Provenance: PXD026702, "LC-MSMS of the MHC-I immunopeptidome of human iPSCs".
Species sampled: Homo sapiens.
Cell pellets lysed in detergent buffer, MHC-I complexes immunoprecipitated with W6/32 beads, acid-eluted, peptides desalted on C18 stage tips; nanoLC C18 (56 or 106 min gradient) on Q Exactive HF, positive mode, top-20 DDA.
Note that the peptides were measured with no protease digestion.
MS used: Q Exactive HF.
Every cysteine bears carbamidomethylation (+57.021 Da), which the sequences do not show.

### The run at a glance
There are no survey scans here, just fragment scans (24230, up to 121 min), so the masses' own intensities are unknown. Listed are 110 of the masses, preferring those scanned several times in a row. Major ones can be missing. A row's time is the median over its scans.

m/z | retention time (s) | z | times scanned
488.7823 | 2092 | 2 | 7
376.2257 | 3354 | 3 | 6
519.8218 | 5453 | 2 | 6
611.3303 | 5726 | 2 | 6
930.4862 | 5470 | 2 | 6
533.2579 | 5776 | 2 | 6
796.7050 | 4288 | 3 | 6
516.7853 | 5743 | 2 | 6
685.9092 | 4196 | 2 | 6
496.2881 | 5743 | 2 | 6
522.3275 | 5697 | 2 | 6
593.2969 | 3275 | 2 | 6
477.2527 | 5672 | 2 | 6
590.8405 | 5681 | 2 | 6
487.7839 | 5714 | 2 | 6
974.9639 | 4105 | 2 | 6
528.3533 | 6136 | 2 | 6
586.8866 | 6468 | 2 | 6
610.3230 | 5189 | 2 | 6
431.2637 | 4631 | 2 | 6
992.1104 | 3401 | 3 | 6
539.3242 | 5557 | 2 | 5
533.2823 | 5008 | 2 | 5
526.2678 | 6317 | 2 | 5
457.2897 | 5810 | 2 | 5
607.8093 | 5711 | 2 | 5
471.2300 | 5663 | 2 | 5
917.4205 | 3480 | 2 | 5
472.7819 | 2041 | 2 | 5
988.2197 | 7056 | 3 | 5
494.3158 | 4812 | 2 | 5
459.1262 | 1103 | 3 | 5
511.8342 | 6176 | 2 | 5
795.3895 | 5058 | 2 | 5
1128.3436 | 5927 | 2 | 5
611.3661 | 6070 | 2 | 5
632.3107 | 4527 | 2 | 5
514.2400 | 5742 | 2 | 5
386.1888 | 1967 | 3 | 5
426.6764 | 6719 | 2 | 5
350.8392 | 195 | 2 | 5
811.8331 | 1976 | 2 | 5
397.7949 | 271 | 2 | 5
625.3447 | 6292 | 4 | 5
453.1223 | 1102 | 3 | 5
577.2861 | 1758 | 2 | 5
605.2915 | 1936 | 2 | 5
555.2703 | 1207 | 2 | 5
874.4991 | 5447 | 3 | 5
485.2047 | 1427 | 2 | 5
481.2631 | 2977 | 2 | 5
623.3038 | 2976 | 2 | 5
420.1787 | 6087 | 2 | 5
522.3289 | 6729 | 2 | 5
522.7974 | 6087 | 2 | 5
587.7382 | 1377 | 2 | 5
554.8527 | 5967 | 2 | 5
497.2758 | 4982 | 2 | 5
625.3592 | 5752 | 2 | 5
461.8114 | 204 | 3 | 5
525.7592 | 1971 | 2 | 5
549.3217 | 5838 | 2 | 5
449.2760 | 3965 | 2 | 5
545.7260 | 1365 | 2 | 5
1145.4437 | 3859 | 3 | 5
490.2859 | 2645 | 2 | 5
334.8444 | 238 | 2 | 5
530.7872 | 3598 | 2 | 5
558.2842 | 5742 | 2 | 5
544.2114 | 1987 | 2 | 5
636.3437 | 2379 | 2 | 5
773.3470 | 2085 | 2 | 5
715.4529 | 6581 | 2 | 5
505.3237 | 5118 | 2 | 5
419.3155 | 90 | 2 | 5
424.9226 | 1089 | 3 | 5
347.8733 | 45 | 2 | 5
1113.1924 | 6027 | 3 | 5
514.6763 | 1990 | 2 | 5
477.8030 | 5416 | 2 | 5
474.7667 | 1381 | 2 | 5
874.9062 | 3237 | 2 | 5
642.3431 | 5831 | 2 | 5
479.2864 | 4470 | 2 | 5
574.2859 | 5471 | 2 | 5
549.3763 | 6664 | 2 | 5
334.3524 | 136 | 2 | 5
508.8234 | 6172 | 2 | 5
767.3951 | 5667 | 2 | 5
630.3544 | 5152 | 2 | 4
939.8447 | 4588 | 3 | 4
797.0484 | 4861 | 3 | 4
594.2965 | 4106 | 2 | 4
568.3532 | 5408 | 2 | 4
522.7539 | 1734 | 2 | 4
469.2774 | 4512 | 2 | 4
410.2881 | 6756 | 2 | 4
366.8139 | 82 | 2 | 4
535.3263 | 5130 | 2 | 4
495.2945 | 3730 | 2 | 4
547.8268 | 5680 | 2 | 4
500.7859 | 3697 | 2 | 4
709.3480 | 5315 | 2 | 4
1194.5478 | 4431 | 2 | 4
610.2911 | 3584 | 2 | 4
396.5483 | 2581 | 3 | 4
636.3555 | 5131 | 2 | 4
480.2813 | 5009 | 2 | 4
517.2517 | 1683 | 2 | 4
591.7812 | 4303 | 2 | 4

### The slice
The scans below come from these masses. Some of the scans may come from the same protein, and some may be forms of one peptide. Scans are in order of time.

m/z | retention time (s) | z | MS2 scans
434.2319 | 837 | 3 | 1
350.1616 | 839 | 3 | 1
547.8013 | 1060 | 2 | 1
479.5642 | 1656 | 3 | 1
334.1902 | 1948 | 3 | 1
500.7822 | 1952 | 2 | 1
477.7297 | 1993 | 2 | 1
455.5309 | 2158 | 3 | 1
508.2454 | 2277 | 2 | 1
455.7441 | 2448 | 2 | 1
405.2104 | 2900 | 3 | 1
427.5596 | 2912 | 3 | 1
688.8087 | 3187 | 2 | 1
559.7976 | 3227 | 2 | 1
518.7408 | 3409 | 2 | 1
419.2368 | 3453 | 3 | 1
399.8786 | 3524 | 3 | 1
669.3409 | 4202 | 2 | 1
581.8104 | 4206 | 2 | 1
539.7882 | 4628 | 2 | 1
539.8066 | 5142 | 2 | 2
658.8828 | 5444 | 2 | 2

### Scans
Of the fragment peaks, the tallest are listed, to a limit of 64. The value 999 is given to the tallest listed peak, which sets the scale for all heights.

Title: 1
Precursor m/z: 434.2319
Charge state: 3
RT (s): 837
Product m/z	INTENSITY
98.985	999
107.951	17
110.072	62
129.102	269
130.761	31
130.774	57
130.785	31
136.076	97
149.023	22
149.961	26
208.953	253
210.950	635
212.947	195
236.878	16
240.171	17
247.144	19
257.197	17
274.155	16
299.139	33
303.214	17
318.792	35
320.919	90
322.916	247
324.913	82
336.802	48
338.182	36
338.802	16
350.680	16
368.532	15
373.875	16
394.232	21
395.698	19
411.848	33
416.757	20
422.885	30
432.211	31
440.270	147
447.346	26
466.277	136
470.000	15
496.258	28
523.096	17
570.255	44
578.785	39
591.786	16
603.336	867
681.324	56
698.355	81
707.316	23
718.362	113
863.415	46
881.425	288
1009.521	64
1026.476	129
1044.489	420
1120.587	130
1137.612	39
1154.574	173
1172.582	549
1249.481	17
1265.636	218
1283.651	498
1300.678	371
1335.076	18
First choice: KKYYDHKRY
Confidence: 99%
Matched peaks:
immonium H 110.072
b2 2+ 129.102
immonium Y 136.076
b2-NH3 240.171
b2 257.197
y2 338.182
y5-H2O 2+ 350.680
y6-H2O 2+ 432.211
y3 466.277
int. KYYD 570.255
y4 603.336
b5-NH3 681.324
b5 698.355
y5 718.362
y6-H2O 863.415
y6 881.425
y7-H2O 1026.476
y7 1044.489
y8-H2O 1154.574
y8 1172.582
precursor 1300.678

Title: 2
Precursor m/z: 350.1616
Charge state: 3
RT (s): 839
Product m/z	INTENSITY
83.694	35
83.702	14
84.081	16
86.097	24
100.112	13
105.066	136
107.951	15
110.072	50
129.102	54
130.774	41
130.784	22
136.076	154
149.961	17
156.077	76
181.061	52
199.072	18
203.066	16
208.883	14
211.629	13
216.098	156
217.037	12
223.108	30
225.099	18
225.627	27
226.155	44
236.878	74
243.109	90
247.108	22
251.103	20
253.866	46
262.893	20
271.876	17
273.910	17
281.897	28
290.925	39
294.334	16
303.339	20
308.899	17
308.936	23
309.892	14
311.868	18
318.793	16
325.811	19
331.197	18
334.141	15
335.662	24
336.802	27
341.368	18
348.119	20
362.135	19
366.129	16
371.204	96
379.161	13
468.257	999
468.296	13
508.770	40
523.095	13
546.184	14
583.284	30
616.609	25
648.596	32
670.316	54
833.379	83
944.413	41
First choice: SQYSDPKSH
Confidence: 99%
Matched peaks:
immonium K-NH3 84.081
immonium H 110.072
immonium Y 136.076
y1 156.077
b2-NH3 199.072
int. SD 203.066
b2 216.098
int. YS-CO 223.108
y2-H2O 225.099
y4-H2O 2+ 225.627
int. PK 226.155
y2 243.109
int. YS 251.103
y6 2+ 335.662
int. YSD-H2O 348.119
b3-NH3 362.135
int. YSD 366.129
y3 371.204
b3 379.161
y4 468.257
y5 583.284
y6 670.316
y7 833.379
y8-NH3 944.413

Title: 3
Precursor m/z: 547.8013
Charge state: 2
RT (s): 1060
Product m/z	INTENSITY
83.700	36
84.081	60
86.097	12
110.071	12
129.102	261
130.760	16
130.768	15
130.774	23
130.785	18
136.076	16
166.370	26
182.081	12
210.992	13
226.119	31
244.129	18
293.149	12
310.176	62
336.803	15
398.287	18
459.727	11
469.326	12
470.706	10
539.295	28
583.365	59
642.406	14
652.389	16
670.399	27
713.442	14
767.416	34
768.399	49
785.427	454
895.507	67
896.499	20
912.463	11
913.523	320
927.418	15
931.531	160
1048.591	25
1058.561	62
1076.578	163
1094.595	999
First choice: RKIANSDKY
Confidence: 99%
Matched peaks:
immonium K-NH3 84.081
immonium L/I 86.097
immonium Y 136.076
y1 182.081
y2-NH3 293.149
y2 310.176
b3 398.287
b4 469.326
b5 583.365
a6 642.406
b6-H2O 652.389
b6 670.399
b7-H2O 767.416
b7-NH3 768.399
b7 785.427
b8-H2O 895.507
b8-NH3 896.499
b8 913.523
precursor 1094.595

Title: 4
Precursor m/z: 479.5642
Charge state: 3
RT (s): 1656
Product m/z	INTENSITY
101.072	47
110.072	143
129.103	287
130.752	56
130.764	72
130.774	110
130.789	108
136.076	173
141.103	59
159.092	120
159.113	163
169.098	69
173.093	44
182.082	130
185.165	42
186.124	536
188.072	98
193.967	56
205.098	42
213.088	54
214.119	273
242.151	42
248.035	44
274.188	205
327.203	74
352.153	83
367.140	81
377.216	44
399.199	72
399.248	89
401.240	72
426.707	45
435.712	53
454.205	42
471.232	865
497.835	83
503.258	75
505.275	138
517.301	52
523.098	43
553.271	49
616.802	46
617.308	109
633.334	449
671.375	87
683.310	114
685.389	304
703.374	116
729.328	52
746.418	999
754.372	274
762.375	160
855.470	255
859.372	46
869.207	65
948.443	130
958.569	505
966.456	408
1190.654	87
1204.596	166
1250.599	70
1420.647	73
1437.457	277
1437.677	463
First choice: RAQDPDHRQQW
Confidence: 90%
Matched peaks:
immonium Q 101.072
immonium H 110.072
immonium W 159.092
y1 205.098
b4-NH3 454.205
b4 471.232
b10 2+ 616.802
y4 617.308
b6 683.310
y5 754.372
y7-H2O 948.443
y7 966.456

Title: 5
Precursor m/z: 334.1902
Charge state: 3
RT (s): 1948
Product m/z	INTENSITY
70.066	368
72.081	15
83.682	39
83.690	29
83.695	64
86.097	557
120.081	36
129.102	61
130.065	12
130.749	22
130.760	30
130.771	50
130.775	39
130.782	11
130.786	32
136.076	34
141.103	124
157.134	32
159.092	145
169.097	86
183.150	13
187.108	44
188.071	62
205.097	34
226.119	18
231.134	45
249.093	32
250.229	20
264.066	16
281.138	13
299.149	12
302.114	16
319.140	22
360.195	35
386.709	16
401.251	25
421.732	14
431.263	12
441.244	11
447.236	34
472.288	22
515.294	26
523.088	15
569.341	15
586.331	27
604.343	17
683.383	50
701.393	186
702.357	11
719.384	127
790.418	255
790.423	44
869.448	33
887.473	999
First choice: LPAGSKKNW
Confidence: 99%
Matched peaks:
immonium P 70.066
immonium L/I 86.097
int. PA-CO 141.103
immonium W 159.092
int. PA 169.097
a2 183.150
y1 205.097
int. PAG 226.119
y2-NH3 302.114
y2 319.140
y6 2+ 360.195
y7-H2O 2+ 386.709
int. GSKK 401.251
int. PAGSK 441.244
y3 447.236
int. PAGSKK 569.341
y6-NH3 702.357
y6 719.384
y7 790.418
y8 887.473

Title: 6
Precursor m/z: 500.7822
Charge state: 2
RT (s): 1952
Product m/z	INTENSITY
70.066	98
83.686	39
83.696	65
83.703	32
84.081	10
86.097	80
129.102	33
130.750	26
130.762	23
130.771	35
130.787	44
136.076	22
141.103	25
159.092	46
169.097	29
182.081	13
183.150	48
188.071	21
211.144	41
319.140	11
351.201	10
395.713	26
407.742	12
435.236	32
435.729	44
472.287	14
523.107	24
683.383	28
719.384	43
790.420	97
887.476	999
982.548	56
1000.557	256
The same neutral mass as scan 5, in a different charge state and at about the same time. The peaks in common include that scan's y2, y6, y7 and y8.
First choice: LPAGSKKNW
Confidence: 99%
Matched peaks:
immonium P 70.066
immonium K-NH3 84.081
immonium L/I 86.097
int. PA-CO 141.103
immonium W 159.092
int. PA 169.097
a2 183.150
b2 211.144
y2 319.140
y7 2+ 395.713
y8-H2O 2+ 435.236
y8-NH3 2+ 435.729
y6 719.384
y7 790.420
y8 887.476
precursor 1000.557

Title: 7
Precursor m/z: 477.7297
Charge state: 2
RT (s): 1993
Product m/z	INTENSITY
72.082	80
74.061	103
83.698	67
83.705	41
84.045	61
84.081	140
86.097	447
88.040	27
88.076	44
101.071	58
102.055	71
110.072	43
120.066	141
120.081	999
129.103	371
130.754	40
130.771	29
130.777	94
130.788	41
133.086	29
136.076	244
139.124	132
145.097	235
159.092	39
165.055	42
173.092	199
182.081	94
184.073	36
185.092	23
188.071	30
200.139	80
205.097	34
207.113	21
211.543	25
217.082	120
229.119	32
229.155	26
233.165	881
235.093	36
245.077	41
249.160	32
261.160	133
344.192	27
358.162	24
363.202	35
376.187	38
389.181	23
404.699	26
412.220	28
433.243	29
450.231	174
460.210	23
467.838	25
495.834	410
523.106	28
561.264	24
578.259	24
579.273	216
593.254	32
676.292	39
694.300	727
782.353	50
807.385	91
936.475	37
First choice: FLDESRST
Confidence: 98%
Matched peaks:
immonium T 74.061
immonium E-H2O 84.045
immonium L/I 86.097
immonium D 88.040
y1-H2O 102.055
y1 120.066
immonium F 120.081
int. ES 217.082
int. LD 229.119
a2 233.165
int. DE 245.077
b2 261.160
int. LDE 358.162
y3 363.202
b3 376.187
y4 450.231
y5-H2O 561.264
y5 579.273
y6-H2O 676.292
y6 694.300
y7 807.385

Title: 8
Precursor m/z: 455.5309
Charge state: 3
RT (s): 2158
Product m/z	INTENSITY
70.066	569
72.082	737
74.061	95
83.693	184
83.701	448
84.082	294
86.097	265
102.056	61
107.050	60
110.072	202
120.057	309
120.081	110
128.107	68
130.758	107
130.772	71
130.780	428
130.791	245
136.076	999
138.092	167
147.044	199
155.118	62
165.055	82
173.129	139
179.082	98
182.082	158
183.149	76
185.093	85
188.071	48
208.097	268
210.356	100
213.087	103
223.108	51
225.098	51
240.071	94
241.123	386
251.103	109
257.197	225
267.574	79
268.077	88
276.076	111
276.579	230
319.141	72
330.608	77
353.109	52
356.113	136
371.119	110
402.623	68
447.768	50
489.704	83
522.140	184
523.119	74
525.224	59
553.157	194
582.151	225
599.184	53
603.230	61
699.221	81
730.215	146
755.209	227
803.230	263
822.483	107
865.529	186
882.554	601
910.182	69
First choice: unassigned

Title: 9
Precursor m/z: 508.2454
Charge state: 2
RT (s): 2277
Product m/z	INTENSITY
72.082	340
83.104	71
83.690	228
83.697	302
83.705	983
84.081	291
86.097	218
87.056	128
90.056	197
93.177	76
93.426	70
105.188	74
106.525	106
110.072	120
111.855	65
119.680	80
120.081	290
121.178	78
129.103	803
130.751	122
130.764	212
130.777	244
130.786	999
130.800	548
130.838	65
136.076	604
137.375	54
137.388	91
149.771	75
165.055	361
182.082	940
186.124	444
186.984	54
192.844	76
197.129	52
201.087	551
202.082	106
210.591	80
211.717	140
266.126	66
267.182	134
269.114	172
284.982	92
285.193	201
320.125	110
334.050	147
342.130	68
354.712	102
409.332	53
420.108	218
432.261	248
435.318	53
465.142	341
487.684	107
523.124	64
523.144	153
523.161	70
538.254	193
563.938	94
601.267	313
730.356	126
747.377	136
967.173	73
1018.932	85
First choice: GKVFSNNSY
Confidence: 99%
Matched peaks:
immonium V 72.082
immonium K-NH3 84.081
immonium N 87.056
immonium F 120.081
immonium Y 136.076
y1 182.082
b2 186.124
b3-H2O 267.182
y2 269.114
b3 285.193
b4 432.261
b7-NH3 730.356
b7 747.377

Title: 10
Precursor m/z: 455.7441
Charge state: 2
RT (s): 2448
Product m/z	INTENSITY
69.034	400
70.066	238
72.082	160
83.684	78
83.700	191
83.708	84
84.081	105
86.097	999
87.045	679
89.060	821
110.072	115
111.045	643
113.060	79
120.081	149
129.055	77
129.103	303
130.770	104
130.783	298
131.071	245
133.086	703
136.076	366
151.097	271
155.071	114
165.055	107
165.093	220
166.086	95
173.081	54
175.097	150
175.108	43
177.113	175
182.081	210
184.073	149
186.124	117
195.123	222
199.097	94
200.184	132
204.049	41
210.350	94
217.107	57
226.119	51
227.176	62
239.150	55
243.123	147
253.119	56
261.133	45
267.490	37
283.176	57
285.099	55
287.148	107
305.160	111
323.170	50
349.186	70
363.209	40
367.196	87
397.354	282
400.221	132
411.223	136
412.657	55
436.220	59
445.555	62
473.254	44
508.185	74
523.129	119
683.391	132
First choice: no confident match

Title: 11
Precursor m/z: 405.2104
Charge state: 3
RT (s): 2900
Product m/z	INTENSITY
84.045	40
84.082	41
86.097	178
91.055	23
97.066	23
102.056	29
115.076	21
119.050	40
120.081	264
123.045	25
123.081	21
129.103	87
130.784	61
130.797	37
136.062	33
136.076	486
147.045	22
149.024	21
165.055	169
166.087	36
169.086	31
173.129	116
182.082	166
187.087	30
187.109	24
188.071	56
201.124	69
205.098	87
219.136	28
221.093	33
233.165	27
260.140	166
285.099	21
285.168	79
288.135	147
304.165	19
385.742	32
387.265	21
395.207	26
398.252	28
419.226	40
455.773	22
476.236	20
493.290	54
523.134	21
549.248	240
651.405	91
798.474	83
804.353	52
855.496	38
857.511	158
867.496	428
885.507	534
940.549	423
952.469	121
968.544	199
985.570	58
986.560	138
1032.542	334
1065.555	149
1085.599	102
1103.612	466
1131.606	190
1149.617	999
First choice: RQLPRFSM[Oxidation]Y
Confidence: 99%
Matched peaks:
immonium Q-NH3 84.045
immonium L/I 86.097
immonium F 120.081
immonium Y 136.076
y1 182.082
b2 285.168
b3 398.252
b5 651.405
b6 798.474
a7 857.511
b7-H2O 867.496
b7 885.507
b8-CH4SO 968.544
b8 1032.542

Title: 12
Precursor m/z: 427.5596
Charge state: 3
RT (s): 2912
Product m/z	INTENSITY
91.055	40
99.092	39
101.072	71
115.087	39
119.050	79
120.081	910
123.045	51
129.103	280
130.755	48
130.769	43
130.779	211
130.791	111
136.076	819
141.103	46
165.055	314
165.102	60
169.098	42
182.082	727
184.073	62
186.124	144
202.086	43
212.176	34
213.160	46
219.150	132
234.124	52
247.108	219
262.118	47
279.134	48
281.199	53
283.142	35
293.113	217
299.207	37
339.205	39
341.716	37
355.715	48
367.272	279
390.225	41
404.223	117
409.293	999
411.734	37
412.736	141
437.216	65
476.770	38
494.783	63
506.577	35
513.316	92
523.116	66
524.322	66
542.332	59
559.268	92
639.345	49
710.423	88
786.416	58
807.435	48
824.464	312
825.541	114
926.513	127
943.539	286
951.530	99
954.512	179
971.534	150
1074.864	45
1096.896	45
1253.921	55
First choice: GKLKDPANFQY
Confidence: 99%
Matched peaks:
immonium Q 101.072
immonium F 120.081
immonium Y 136.076
b3-H2O 2+ 141.103
b2-NH3 169.098
y1 182.082
b2 186.124
int. NF-CO 234.124
int. NF 262.118
b3-H2O 281.199
int. PAN 283.142
y2-NH3 293.113
b3 299.207
b7 2+ 355.715
b8-NH3 2+ 404.223
b4-H2O 409.293
b8 2+ 412.736
b5-H2O 524.322
b5 542.332
b7 710.423
b8-NH3 807.435
b8 824.464
a9 943.539
b9-NH3 954.512
b9 971.534

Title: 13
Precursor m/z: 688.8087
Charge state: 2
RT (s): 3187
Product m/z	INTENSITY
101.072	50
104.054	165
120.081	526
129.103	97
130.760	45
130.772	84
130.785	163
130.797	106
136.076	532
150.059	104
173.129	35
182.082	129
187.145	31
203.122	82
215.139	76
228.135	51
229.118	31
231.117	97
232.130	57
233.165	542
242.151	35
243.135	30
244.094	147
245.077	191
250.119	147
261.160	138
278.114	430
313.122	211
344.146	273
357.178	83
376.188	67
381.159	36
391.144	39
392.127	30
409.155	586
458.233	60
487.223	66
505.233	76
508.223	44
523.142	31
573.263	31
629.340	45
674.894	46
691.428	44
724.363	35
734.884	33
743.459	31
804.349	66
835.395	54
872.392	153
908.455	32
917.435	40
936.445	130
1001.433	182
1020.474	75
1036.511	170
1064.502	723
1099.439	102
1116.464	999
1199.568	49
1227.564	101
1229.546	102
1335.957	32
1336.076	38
Against scan 7, the neutral mass is about 422.16 Da heavier. Shared peaks include that scan's b2 and b3. Shifted by that mass: scan 7's y4 to 872.392 (y7 here), y5 to 1001.433 (y8 here), y6 to 1116.464 (y9 here), y7 to 1229.546 (y10 here).
First choice: FLDESRSTQYM
Confidence: 99%
Matched peaks:
immonium Q 101.072
immonium M 104.054
immonium F 120.081
immonium Y 136.076
y1 150.059
int. LD 229.118
a2 233.165
int. DE 245.077
b2 261.160
y2 313.122
b3 376.188
b4-H2O 487.223
b4 505.233
b7 835.395
y7 872.392
b8 936.445
y8 1001.433
a9 1036.511
b9 1064.502
y9-NH3 1099.439
y9 1116.464
a10 1199.568
b10 1227.564
y10 1229.546

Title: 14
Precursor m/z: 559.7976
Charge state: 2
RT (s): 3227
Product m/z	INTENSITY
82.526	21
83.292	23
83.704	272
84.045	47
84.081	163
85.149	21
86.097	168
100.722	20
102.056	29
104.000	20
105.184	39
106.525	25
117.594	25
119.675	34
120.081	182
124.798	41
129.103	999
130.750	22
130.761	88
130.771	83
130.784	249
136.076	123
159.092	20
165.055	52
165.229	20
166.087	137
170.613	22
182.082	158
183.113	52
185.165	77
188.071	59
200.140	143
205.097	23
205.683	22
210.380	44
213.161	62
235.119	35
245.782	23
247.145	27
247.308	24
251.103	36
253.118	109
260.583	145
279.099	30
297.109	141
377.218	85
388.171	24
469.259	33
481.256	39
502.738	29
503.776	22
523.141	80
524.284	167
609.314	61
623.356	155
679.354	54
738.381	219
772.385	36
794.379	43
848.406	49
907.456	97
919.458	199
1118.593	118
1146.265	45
First choice: KAFYDAIKY
Confidence: 95%
Matched peaks:
immonium K-NH3 84.081
immonium L/I 86.097
immonium F 120.081
immonium Y 136.076
y1 182.082
b2-NH3 183.113
b2 200.140
b8 2+ 469.259
y5 609.314
y6 772.385
y7 919.458
precursor 1118.593

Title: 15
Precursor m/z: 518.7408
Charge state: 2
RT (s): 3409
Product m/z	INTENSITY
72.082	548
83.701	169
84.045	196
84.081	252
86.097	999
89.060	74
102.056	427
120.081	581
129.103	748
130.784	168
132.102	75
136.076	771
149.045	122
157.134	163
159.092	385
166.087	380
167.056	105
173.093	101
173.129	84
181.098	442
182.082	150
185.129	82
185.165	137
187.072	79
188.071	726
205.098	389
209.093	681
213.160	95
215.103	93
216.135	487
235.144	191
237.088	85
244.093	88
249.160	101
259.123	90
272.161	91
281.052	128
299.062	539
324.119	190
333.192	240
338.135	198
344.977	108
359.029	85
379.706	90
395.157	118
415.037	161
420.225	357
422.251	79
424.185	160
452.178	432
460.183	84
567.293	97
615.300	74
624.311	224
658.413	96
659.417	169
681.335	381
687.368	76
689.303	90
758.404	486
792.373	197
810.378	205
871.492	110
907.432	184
First choice: EPEGGFSKW
Confidence: 99%
Matched peaks:
immonium E-H2O 84.045
immonium K-NH3 84.081
a1 102.056
immonium F 120.081
immonium W 159.092
y1 205.098
b2-H2O 209.093
int. EGG 244.093
y2 333.192
b3-H2O 338.135
b4-H2O 395.157
y3 420.225
b5-H2O 452.178
y4 567.293
y5 624.311
y6 681.335
y7-H2O 792.373
y7 810.378
y8 907.432

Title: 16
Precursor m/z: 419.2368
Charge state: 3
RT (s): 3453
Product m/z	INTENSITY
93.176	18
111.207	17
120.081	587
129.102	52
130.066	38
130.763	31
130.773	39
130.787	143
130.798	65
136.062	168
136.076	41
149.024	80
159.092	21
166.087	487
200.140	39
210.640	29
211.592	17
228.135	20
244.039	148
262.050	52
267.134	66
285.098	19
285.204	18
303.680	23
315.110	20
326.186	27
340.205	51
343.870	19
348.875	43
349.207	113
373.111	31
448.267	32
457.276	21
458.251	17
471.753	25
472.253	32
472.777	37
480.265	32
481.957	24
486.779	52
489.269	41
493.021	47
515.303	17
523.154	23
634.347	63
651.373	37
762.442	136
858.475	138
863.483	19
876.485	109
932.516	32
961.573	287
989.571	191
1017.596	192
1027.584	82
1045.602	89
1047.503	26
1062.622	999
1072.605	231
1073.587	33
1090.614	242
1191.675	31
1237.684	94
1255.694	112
First choice: RKYWKNLTF
Confidence: 99%
Matched peaks:
immonium F 120.081
immonium Y 136.076
immonium W 159.092
y1 166.087
int. NL-CO 200.140
int. NL 228.135
y2 267.134
b2 285.204
b3 448.267
int. KNLT 457.276
b7-NH3 2+ 486.779
b4 634.347
b5 762.442
b6-H2O 858.475
b6 876.485
a7 961.573
b7 989.571
a8 1062.622
b8-H2O 1072.605
b8-NH3 1073.587
b8 1090.614
precursor 1255.694

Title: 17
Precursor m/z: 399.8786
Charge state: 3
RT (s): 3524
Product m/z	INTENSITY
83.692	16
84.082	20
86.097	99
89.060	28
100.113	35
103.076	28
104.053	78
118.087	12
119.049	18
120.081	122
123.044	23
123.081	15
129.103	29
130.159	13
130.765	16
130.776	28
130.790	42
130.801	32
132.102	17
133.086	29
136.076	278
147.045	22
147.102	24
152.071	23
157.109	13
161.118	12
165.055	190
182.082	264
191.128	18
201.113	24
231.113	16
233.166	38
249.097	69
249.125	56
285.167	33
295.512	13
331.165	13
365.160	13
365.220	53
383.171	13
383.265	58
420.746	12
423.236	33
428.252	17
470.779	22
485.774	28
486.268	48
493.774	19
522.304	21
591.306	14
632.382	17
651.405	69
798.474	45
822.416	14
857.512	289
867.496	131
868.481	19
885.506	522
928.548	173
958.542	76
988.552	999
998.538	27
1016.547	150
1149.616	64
Compared with scan 11, this peptide measures about 16.00 Da lighter. Recurring here: that scan's b2, b5, b6, b7 and y1. Moved by the same mass: that scan's b8 to 1016.547.
First choice: RQLPRFSMY
Confidence: 99%
Matched peaks:
immonium L/I 86.097
immonium M 104.053
immonium F 120.081
immonium Y 136.076
y1 182.082
b2 285.167
b5 651.405
b6 798.474
a7 857.512
b7-H2O 867.496
b7-NH3 868.481
b7 885.506
a8 988.552
b8-H2O 998.538
b8 1016.547

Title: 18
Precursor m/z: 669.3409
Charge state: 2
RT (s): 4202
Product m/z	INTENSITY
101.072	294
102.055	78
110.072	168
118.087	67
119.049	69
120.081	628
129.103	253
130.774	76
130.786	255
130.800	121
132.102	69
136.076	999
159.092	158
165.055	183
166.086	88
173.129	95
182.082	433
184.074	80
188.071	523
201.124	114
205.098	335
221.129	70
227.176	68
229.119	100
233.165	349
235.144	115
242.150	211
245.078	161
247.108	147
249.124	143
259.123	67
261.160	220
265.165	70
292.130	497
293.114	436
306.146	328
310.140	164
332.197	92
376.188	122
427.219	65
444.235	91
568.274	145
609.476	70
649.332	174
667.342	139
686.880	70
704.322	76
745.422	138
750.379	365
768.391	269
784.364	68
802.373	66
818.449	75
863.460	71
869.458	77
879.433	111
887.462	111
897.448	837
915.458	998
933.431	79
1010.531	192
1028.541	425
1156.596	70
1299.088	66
First choice: LTDHTVTFLQY
Confidence: 99%
Matched peaks:
immonium Q 101.072
immonium H 110.072
immonium F 120.081
immonium Y 136.076
int. TV-CO 173.129
y1 182.082
int. TV 201.124
int. TF-CO 221.129
int. FL-CO 233.165
int. LQ 242.150
int. TF 249.124
int. FL 261.160
y2-H2O 292.130
y2-NH3 293.114
y2 310.140
b5 568.274
b6-H2O 649.332
b6 667.342
b7-H2O 750.379
b7 768.391
a8 887.462
b8-H2O 897.448
b8 915.458
b9-H2O 1010.531
b9 1028.541
b10 1156.596

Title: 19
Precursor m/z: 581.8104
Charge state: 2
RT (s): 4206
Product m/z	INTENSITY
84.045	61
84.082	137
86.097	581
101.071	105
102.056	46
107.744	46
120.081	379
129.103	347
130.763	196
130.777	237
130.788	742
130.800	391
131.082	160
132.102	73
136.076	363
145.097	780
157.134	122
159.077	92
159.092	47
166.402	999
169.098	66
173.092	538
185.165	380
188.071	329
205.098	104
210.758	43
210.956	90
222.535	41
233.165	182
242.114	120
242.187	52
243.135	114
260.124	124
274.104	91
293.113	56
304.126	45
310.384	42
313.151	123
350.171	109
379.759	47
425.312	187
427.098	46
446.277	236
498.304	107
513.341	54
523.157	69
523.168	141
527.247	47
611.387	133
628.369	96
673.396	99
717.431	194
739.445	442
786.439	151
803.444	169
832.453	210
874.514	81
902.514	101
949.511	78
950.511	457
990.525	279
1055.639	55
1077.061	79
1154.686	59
First choice: TASADGTIKLW
Confidence: 99%
Matched peaks:
immonium K-NH3 84.082
immonium L/I 86.097
a2 145.097
immonium W 159.092
b2 173.092
y1 205.098
b3-H2O 242.114
b3 260.124
int. SAD 274.104
b4-H2O 313.151
y3 446.277
y6 717.431
y7 832.453
y9 990.525

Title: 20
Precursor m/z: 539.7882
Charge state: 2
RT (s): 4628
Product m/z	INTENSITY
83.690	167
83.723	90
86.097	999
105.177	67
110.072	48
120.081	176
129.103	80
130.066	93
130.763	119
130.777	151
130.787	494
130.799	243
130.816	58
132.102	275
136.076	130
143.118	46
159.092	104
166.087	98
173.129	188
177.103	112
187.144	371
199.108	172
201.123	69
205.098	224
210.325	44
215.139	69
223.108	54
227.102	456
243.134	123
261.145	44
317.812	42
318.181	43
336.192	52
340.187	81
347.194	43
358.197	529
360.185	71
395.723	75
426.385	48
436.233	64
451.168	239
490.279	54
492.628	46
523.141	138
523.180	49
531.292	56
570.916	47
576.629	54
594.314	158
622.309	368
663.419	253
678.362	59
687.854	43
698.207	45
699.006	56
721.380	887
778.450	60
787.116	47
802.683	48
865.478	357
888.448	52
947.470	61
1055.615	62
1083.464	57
First choice: GLQHWVPEL
Confidence: 99%
Matched peaks:
immonium L/I 86.097
immonium H 110.072
y1 132.102
a2 143.118
immonium W 159.092
y2-H2O 243.134
y2 261.145
y3-H2O 340.187
y3 358.197
b4 436.233
a5 594.314
b5 622.309
b6 721.380
b8 947.470

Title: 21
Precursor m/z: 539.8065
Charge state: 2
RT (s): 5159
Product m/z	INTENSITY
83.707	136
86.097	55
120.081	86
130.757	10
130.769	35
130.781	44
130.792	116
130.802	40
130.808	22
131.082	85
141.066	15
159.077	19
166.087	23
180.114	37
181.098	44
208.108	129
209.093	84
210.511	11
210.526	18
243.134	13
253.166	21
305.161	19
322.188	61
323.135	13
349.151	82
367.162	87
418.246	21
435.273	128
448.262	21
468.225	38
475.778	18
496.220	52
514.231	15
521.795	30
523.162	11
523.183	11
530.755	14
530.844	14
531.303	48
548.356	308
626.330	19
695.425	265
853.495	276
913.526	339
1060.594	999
First choice: QPGTFLLRF
Confidence: 99%
Matched peaks:
immonium L/I 86.097
immonium F 120.081
int. GT-CO 131.082
int. GT-H2O 141.066
int. GT 159.077
y1 166.087
b2-H2O 208.108
b2-NH3 209.093
y2-NH3 305.161
y2 322.188
b4-NH3 367.162
y3-NH3 418.246
y3 435.273
b8-H2O 2+ 448.262
y8 2+ 475.778
b5-NH3 514.231
y4 548.356
b6-H2O 626.330
y5 695.425
y7 853.495
b8 913.526

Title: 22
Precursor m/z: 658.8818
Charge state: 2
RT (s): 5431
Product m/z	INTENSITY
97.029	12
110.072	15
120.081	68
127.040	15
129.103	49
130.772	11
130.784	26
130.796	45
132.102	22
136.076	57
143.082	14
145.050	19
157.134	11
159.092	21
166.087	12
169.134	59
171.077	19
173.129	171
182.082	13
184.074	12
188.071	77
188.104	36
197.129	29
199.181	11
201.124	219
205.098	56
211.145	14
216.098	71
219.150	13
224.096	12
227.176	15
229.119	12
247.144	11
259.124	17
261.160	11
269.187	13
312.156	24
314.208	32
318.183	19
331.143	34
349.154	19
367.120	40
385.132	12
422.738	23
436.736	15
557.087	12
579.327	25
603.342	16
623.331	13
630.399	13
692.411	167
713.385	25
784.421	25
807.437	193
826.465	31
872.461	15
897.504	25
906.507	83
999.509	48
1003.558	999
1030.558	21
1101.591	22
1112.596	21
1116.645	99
First choice: SLLPVDIRQYL
Confidence: 99%
Matched peaks:
y1 132.102
immonium Y 136.076
int. PV-CO 169.134
a2 173.129
int. PV 197.129
int. LL-CO 199.181
b2 201.124
int. LP 211.145
int. LL 227.176
int. DI 229.119
int. PVD 312.156
b3 314.208
y4 579.327
y5 692.411
y6 807.437
y7 906.507
y8 1003.558
y9 1116.645
Another precursor seems to contribute: NTAGDDLAKLLW, 2+, precursor 658.85. Ions: y1 205.098, b2 216.098, y2 318.183, y5 630.399, b10 999.509, y9 1030.558, y10 1101.591, b11 1112.596

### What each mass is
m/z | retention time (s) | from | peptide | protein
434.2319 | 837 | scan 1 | KKYYDHKRY | NEMF
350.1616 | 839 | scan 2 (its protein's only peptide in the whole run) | SQYSDPKSH | KATNA1 (rests on one peptide)
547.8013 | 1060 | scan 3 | RKIANSDKY | KDM4A
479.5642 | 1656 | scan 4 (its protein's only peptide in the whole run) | RAQDPDHRQQW | CERT1 (rests on one peptide)
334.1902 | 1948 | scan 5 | LPAGSKKNW | SINHCAF
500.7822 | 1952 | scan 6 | LPAGSKKNW | SINHCAF
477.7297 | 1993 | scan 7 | FLDESRST | RUVBL2
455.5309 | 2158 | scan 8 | unknown | -
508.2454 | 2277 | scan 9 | GKVFSNNSY | ZNF480
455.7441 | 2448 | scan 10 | unknown | -
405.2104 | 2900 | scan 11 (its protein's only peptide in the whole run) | RQLPRFSM[Oxidation]Y | BBS2 (rests on one peptide)
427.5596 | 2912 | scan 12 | GKLKDPANFQY | NQO1
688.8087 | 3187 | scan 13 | FLDESRSTQYM | RUVBL2
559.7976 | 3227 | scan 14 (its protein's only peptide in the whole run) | KAFYDAIKY | GABBR2 (rests on one peptide)
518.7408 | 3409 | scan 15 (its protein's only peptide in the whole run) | EPEGGFSKW | PPFIBP2 (rests on one peptide)
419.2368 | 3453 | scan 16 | RKYWKNLTF | KDM4A (or a close relative)
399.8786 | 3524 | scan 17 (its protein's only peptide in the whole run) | RQLPRFSMY | BBS2 (rests on one peptide)
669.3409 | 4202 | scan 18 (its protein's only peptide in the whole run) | LTDHTVTFLQY | TSEN54 (rests on one peptide)
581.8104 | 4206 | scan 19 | TASADGTIKLW | TBL3
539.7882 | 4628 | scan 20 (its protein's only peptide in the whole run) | GLQHWVPEL | MFGE8 (rests on one peptide)
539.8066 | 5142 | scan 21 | QPGTFLLRF | STAT1
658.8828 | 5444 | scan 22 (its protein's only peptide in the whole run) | SLLPVDIRQYL | STAT2 (rests on one peptide)

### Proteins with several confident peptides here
- Scans 3 and 16: 2 peptides of Lysine-specific demethylase 4A (KDM4A, O75164). These scans cover residues 98-106 and 119-127 of its 1064 residues. 1 of the peptides could also come from a close relative.
- Scans 7 and 13: 2 peptides of RuvB-like 2 (RUVBL2, Q9Y230). These scans cover residues 433-443 of its 463 residues.